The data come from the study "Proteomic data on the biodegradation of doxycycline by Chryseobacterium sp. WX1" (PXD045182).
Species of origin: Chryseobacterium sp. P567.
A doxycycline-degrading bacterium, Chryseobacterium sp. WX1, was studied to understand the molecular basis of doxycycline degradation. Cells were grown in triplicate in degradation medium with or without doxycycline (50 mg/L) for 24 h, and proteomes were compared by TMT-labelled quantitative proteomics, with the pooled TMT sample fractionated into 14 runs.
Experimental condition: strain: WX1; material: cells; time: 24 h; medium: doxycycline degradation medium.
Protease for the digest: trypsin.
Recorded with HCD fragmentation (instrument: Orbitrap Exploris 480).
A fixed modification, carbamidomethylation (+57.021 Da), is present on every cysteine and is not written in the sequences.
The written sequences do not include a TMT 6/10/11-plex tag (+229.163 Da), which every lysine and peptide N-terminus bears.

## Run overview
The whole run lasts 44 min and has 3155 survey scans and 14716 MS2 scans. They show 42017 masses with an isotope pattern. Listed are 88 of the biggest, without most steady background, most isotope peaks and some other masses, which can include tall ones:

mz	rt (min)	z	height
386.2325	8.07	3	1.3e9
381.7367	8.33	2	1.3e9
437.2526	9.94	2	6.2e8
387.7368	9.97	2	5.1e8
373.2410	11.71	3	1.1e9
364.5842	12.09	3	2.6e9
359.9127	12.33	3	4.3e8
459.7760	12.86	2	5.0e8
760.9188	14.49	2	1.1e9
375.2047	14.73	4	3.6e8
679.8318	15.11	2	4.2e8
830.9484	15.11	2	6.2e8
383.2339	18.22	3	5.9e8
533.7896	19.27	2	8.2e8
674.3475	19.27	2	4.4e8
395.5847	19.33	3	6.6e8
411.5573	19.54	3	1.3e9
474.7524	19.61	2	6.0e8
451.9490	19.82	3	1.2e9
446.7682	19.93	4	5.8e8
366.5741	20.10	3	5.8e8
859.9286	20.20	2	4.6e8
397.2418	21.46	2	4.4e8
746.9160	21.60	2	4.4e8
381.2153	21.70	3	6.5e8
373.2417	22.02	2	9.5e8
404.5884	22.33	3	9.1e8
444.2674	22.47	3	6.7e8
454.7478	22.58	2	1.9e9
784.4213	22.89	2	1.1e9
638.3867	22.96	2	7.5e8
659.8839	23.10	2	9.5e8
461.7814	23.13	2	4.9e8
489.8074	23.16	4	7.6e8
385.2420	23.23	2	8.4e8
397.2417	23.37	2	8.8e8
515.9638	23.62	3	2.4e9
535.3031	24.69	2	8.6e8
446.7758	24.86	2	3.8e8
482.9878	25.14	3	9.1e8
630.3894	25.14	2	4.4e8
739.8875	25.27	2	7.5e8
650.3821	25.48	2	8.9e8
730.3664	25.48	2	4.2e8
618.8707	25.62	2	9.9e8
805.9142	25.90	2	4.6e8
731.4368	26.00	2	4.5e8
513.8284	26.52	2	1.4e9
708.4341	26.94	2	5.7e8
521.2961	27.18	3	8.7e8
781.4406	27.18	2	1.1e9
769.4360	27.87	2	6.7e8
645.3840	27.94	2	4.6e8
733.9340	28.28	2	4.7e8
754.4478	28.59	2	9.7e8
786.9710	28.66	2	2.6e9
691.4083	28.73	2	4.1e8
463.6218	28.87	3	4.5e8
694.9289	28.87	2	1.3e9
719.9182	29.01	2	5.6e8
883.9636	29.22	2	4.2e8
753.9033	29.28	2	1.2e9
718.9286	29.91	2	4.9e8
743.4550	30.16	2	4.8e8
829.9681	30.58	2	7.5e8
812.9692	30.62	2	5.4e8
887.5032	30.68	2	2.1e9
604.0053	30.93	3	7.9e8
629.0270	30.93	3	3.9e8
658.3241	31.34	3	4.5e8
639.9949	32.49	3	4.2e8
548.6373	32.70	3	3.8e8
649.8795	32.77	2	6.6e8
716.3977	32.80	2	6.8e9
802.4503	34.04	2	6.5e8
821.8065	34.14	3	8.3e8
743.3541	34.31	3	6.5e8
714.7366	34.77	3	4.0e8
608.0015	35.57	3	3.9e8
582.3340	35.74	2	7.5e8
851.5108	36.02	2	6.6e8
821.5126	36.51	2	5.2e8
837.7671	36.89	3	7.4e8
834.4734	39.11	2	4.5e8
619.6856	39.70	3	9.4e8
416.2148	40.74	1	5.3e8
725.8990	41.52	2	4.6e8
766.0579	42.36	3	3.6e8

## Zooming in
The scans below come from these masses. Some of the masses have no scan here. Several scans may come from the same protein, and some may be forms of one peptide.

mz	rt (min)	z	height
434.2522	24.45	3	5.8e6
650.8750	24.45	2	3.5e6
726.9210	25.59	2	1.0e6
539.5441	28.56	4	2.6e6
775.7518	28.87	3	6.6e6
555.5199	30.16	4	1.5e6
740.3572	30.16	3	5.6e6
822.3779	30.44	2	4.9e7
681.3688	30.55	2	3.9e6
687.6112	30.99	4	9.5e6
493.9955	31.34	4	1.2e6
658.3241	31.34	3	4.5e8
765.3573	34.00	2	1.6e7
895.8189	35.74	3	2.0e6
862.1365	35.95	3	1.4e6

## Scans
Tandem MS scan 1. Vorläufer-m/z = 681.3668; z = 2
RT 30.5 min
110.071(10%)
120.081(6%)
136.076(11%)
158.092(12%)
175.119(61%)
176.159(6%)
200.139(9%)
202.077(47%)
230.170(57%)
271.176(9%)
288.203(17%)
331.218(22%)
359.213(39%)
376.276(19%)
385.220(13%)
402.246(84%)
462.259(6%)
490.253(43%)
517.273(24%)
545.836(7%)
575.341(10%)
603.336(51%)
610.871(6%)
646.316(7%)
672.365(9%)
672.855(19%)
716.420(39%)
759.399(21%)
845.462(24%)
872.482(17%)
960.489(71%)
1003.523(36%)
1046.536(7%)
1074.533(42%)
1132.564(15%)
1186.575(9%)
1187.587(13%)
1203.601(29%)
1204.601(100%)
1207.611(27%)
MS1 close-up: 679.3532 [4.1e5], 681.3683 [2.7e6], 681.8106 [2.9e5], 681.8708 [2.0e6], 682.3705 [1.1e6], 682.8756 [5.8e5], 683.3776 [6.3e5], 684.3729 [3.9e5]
Ranked matches:
1) Q[Deamidated]MILEDNIR (confidence 99%)
Peak annotations: y3 (402.246), b6 (960.489), y1 (175.119), tag ion (230.170), b3 (603.336), b2 (490.253), b7 (1074.533), b1 (359.213), b4 (716.420), y8 (1003.523), b5 (845.462), y4 (517.273), a1 (331.218), y6 (759.399), p-NH3++ (672.855), y2 (288.203), y7 (872.482), y3-NH3 (385.220), y1-NH3 (158.092), a3 (575.341), y2-NH3 (271.176), p-H2O++ (672.365), y5 (646.316), a7 (1046.536), a2 (462.259)

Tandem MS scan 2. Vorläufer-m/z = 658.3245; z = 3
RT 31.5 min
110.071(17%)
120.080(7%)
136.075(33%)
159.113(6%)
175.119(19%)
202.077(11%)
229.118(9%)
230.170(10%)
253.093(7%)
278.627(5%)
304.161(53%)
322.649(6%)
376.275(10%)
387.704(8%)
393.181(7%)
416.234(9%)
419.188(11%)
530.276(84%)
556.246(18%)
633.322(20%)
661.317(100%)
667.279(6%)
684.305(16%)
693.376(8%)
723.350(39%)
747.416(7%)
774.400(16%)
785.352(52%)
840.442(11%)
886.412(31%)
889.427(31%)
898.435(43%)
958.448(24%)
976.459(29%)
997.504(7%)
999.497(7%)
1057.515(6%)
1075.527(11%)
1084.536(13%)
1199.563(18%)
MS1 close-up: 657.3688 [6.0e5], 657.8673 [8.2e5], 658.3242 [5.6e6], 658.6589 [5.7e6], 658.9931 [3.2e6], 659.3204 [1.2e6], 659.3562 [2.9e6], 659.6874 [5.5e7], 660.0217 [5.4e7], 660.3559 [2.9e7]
Ranked matches:
1) DANMIDSVITQHDER (confidence 99%)
Peak annotations: b4 (661.317), b3 (530.276), y2 (304.161), y6 (785.352), y7 (898.435), b6 (889.427), b7 (976.459), b7-H2O (958.448), a4 (633.322), y1 (175.119), y10 (1199.563), y4 (556.246), immonium H (110.071), y5 (684.305), b5 (774.400), y9 (1084.536), y3 (419.188), b8 (1075.527), tag ion (230.170), int. ID (229.118), b2 (416.234), y8 (997.504), int. HD (253.093), y6++ (393.181), b8-H2O (1057.515), y5-NH3 (667.279), y4++ (278.627)

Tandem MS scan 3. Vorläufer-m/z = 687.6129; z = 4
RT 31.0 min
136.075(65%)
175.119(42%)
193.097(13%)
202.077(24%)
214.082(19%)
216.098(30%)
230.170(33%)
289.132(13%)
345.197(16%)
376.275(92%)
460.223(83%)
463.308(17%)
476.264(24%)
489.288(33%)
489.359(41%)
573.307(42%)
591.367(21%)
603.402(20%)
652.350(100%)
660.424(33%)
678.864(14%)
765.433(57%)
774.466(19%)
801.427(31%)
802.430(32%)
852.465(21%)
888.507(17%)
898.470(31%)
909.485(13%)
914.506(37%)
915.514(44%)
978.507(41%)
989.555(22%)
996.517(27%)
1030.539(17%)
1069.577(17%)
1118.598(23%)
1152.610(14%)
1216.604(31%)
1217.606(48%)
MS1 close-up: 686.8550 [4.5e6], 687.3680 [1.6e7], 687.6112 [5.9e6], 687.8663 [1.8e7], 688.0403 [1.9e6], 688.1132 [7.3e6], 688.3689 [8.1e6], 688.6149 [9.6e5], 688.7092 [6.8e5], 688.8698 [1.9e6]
Ranked matches:
1) GTTYLSGSVGYSQVETNNGNLK (confidence 99%)
Peak annotations: b4 (652.350), y1 (376.275), immonium Y (136.075), b5 (765.433), b8-H2O (978.507), y2 (489.359), y4 (660.424), tag ion (230.170), b3 (489.288), int. SQ (216.098), b8 (996.517), y8 (1118.598), y7 (989.555), b6 (852.465), y3 (603.402), y5 (774.466), y6 (888.507), b10 (1152.610), b7 (909.485)
Likely interfering peptide: DDIPVEVAMR (2+, m/z 687.37): y1 (175.119), b2 (460.223), y4 (476.264), b3 (573.307), y7 (801.427), b6 (898.470), y8 (914.506)

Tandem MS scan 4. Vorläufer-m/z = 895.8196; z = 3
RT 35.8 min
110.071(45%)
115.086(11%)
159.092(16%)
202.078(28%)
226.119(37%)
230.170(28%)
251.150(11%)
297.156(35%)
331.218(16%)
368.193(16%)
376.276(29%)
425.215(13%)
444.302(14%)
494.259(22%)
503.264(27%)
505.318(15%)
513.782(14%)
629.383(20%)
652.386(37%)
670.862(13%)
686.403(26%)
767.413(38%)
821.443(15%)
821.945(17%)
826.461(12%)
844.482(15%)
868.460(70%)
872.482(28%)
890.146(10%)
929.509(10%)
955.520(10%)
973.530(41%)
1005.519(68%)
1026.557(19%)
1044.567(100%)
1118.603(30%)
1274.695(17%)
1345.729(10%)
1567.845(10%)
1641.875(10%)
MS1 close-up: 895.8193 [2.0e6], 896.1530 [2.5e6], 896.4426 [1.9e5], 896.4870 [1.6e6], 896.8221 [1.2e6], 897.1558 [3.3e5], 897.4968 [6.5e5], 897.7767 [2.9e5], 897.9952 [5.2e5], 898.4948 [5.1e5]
Ranked matches:
1) TIGQGWTAPQAAGVIHTDFEK (confidence 99%)
Peak annotations: b8 (1044.567), y5 (868.460), y6 (1005.519), immonium H (110.071), b7 (973.530), y4 (767.413), int. PQ (226.119), y3 (652.386), int. APQ (297.156), y7 (1118.603), y1 (376.276), b6 (872.482), tag ion (230.170), y6++ (503.264), b5 (686.403), y6-H2O++ (494.259), b4 (629.383), b8-H2O (1026.557), y13++ M+1 (821.945), y9 (1274.695), immonium W (159.092), b1 (331.218), int. APQA (368.193), y13++ (821.443), y2 (505.318), a6 (844.482), b2 (444.302), int. PQAAG (425.215), int. IH (251.150), b7-H2O (955.520), y10 (1345.729), b14 (1567.845), y13 (1641.875), p-NH3+++ (890.146)

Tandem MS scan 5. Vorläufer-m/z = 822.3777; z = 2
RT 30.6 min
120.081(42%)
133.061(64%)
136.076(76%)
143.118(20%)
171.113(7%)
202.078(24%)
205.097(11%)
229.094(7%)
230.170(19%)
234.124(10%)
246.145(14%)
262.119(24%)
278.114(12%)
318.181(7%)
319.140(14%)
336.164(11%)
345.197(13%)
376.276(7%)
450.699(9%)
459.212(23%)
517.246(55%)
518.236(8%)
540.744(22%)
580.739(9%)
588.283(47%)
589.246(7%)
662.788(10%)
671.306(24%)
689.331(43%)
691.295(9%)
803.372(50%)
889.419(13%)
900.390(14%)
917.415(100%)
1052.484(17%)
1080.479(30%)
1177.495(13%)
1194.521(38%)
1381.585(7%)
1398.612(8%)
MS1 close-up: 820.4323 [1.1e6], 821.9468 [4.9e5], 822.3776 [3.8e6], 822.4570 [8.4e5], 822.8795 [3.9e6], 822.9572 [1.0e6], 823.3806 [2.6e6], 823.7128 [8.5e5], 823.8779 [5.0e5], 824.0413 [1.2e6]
Ranked matches:
1) DGDATNNYNFGLN (confidence 99%)
Peak annotations: b7 (917.415), immonium Y (136.076), y1 (133.061), b3 (517.246), b6 (803.372), b4 (588.283), b5 (689.331), immonium F (120.081), b9 (1194.521), b8 (1080.479), int. NF (262.119), int. GL-CO (143.118), tag ion (230.170), a8 (1052.484), y2 (246.145), int. NFG (319.140), b7-NH3 (900.390), a7 (889.419), b1 (345.197), b9-NH3 (1177.495), int. NY (278.114), int. FG (205.097), int. NF-CO (234.124), b11 (1398.612), int. FGL (318.181), int. GL (171.113), int. NN (229.094), b11-NH3 (1381.585)

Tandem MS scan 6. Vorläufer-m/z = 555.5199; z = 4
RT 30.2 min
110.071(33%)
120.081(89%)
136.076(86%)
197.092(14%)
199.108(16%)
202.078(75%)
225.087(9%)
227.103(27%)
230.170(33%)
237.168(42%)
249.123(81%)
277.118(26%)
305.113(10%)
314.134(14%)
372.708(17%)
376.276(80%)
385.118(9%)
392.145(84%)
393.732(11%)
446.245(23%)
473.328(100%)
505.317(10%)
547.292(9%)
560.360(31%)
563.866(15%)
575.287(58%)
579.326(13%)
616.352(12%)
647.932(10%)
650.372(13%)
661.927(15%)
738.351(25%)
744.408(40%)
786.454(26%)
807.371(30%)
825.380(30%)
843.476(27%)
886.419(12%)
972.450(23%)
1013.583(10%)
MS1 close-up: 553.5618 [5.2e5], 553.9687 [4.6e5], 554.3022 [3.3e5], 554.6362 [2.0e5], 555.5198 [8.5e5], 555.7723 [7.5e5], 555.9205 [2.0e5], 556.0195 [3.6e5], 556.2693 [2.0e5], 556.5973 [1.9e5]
Ranked matches:
1) TDEYSFVDCSPESPK (confidence 99%)
Peak annotations: y2 (473.328), immonium F (120.081), immonium Y (136.076), y1 (376.276), b3 (575.287), y2++ (237.168), tag ion (230.170), y3 (560.360), b5-H2O (807.371), b5 (825.380), int. PE (227.103), y5 (786.454), b4 (738.351), b2 (446.245), b6 (972.450), int. PE-CO (199.108), int. SPE (314.134), y5++ (393.732), a3 (547.292)

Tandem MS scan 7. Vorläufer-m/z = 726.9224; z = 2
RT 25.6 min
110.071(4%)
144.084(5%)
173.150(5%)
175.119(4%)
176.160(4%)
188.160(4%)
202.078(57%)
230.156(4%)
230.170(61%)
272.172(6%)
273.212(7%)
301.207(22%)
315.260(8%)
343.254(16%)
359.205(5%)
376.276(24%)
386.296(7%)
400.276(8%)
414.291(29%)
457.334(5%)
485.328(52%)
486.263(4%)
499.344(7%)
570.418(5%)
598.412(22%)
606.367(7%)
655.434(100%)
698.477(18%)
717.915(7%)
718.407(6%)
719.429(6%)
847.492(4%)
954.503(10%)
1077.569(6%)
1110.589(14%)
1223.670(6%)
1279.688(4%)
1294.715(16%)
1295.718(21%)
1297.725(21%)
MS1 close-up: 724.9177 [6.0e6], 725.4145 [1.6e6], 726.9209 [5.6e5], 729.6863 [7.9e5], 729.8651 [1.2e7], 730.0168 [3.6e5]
Ranked matches:
1) LGVGYQTEK (confidence 90%)
Peak annotations: tag ion (230.170), y1 (376.276), b1 (343.254), y8 (1110.589), y6 (954.503), a1 (315.260), b2 (400.276), b3 (499.344), p-H2O++ (717.915), y3 (606.367), b8 (1077.569), p-NH3++ (718.407), b5 (719.429), y4-NH3++ (359.205), b6 (847.492)

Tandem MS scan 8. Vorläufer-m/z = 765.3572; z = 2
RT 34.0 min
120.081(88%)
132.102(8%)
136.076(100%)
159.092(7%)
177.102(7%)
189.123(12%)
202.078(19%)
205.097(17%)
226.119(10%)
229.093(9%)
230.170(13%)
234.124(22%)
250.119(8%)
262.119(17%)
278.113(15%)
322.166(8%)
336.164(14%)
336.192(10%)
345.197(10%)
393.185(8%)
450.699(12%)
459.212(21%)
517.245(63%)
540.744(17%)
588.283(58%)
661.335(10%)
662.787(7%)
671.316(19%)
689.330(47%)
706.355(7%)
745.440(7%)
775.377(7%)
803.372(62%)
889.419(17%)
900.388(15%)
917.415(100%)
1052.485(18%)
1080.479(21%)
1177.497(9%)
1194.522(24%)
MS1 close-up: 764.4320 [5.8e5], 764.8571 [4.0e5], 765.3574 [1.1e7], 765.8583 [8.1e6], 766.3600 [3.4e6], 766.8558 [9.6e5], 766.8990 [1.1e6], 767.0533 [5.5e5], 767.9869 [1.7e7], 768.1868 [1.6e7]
Against scan 5, the neutral mass is about 114.04 Da lighter. Recurring here: scan 5's b1, b3, b4, b5, b6, b7, b8 and b9. Shifted by that mass: scan 5's y2 to 132.102 (y1 here).
Ranked matches:
1) DGDATNNYNFGL (confidence 99%)
Peak annotations: b7 (917.415), immonium Y (136.076), immonium F (120.081), b3 (517.245), b6 (803.372), b4 (588.283), b5 (689.330), b9 (1194.522), int. NF-CO (234.124), b8 (1080.479), b5-H2O (671.316), a8 (1052.485), a7 (889.419), int. FG (205.097), int. NF (262.119), b7-NH3 (900.388), int. NY (278.113), tag ion (230.170), y2 (189.123), a5 (661.335), b1 (345.197), y3 (336.192), b9-NH3 (1177.497), int. NN (229.093), y1 (132.102), int. NY-CO (250.119), a6 (775.377), int. FG-CO (177.102)

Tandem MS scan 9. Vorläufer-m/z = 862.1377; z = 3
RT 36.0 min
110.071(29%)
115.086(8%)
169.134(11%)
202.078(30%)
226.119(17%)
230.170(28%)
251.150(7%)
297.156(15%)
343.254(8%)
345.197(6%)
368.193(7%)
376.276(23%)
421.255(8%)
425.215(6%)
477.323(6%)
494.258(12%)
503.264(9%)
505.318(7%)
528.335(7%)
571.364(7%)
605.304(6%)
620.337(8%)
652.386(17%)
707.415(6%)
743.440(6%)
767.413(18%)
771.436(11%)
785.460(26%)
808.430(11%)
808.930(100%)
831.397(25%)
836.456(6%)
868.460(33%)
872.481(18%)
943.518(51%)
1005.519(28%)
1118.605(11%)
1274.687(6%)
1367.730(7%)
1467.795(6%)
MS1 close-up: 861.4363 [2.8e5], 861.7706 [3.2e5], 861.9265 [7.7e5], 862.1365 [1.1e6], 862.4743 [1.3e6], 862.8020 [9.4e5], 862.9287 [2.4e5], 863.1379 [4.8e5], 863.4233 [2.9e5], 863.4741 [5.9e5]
Against scan 4, the neutral mass is about 101.05 Da lighter. Recurring here: scan 4's y2, y3, y4, y5, y6, y6++, y7 and y9. Shifted by that mass: scan 4's b2 to 343.254 (b1 here), b4 to 528.335 (b3 here), b6 to 771.436 (b5 here), b7 to 872.481 (b6 here), b8 to 943.518 (b7 here).
Ranked matches:
1) IGQGWTAPQAAGVIHTDFEK (confidence 99%)
Peak annotations: b7 (943.518), y5 (868.460), immonium H (110.071), y6 (1005.519), tag ion (230.170), y1 (376.276), y4 (767.413), b6 (872.481), int. PQ (226.119), y3 (652.386), int. APQ (297.156), y6-H2O++ (494.258), y7 (1118.605), b5 (771.436), y6++ (503.264), b1 (343.254), int. APQA (368.193), b12 (1367.730), int. IH (251.150), y2 (505.318), b3 (528.335), y9 (1274.687), int. PQAAG (425.215), a5 (743.440)

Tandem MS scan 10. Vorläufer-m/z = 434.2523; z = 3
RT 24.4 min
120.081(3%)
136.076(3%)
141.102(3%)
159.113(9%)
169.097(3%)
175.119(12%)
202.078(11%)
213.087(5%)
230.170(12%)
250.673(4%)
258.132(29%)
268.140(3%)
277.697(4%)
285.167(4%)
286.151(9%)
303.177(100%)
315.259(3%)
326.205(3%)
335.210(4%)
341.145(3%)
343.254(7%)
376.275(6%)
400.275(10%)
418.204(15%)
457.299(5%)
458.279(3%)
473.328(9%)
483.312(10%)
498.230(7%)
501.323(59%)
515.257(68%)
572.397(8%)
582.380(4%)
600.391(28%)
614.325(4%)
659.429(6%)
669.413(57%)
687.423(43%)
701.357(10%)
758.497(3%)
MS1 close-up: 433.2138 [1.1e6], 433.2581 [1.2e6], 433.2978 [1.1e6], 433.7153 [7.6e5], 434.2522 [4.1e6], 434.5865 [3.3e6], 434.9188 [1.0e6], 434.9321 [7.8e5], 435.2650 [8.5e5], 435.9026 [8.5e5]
Ranked matches:
1) LGTVSVPDQR (confidence 99%)
Peak annotations: y2 (303.177), y4 (515.257), b3 (501.323), b5-H2O (669.413), b5 (687.423), y4++ (258.132), b4 (600.391), y3 (418.204), tag ion (230.170), y1 (175.119), b2 (400.275), b3-H2O (483.312), y6 (701.357), a3 (473.328), y2-NH3 (286.151), a4 (572.397), b1 (343.254), y4-NH3 (498.230), a5 (659.429), int. PD (213.087), y2-H2O (285.167), y5 (614.325), b4-H2O (582.380), a1 (315.259), int. PDQ (341.145)

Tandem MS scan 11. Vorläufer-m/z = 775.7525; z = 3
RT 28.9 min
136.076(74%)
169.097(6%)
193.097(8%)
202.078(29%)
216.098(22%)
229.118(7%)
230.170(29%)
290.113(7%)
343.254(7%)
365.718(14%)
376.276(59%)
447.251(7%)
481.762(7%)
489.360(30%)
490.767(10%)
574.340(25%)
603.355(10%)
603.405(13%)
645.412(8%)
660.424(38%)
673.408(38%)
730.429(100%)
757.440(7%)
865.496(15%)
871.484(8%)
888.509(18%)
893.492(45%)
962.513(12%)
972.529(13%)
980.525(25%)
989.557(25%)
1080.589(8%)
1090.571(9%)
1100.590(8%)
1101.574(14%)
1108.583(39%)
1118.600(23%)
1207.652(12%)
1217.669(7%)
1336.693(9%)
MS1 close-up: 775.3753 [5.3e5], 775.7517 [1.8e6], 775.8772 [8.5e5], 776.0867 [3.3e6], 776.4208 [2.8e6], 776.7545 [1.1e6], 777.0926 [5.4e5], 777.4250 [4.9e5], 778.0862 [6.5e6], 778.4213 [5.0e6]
Compared with scan 3, the neutral mass is about 422.19 Da lighter. The peaks in common include that scan's y1, y2, y3, y4, y6, y7 and y8. Moved by the same mass: that scan's b5 to 343.254 (b1 here), b8 to 574.340 (b4 here), b10 to 730.429 (b6 here).
Ranked matches:
1) LSGSVGYSQVETNNGNLK (confidence 99%)
Peak annotations: b6 (730.429), immonium Y (136.076), y1 (376.276), b7 (893.492), b9 (1108.583), y4 (660.424), b5 (673.408), y2 (489.360), tag ion (230.170), y7 (989.557), b4 (574.340), b8 (980.525), y8 (1118.600), int. SQ (216.098), y6 (888.509), a7 (865.496), y8-NH3 (1101.574), y7-NH3 (972.529), y3 (603.405), b8-H2O (962.513), b10 (1207.652), b9-H2O (1090.571), b11 (1336.693), y6-NH3 (871.484), a9 (1080.589), y8-H2O (1100.590), a5 (645.412), b1 (343.254), y5-NH3 (757.440), int. VE (229.118), y9 (1217.669)

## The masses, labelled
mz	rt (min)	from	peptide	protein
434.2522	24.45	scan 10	LGTVSVPDQR	ychF
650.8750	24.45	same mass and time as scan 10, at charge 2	LGTVSVPDQR	ychF
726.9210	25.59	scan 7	LGVGYQTEK	Porin family protein (A0A411DI92)
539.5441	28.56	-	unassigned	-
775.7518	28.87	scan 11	LSGSVGYSQVETNNGNLK	Porin family protein (A0A411DI92)
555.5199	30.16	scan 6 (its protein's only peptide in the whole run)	TDEYSFVDCSPESPK	DUF4256 domain-containing protein (A0A411DU03) (rests on one peptide)
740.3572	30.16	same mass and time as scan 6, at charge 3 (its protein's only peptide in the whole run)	TDEYSFVDCSPESPK	DUF4256 domain-containing protein (A0A411DU03) (rests on one peptide)
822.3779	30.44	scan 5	DGDATNNYNFGLN	Porin family protein (A0A411DI92)
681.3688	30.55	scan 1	Q[Deamidated]MILEDNIR	pnp
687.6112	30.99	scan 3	GTTYLSGSVGYSQVETNNGNLK	Porin family protein (A0A411DI92)
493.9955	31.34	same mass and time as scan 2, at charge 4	DANMIDSVITQHDER	pnp
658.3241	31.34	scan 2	DANMIDSVITQHDER	pnp
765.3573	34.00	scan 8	DGDATNNYNFGL	Porin family protein (A0A411DI92)
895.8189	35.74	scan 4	TIGQGWTAPQAAGVIHTDFEK	ychF
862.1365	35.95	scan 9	IGQGWTAPQAAGVIHTDFEK	ychF

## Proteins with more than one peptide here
- Scans 1 and 2: 2 peptides of Polyribonucleotide nucleotidyltransferase (pnp, A0A411DQJ8, Chryseobacterium indologenes). These scans cover residues 315-323 and 369-383 of its 751 residues.
- Scans 3, 5, 7, 8 and 11: 5 peptides of Porin family protein (EU348_02495, A0A411DI92, Chryseobacterium indologenes). These scans cover residues 23-44, 66-74 and 192-204 of its 218 residues.
- Scans 4, 9 and 10: 3 peptides of Ribosome-binding ATPase YchF (ychF, A0A411DMJ1, Chryseobacterium indologenes). These scans cover residues 39-48 and 294-314 of its 363 residues.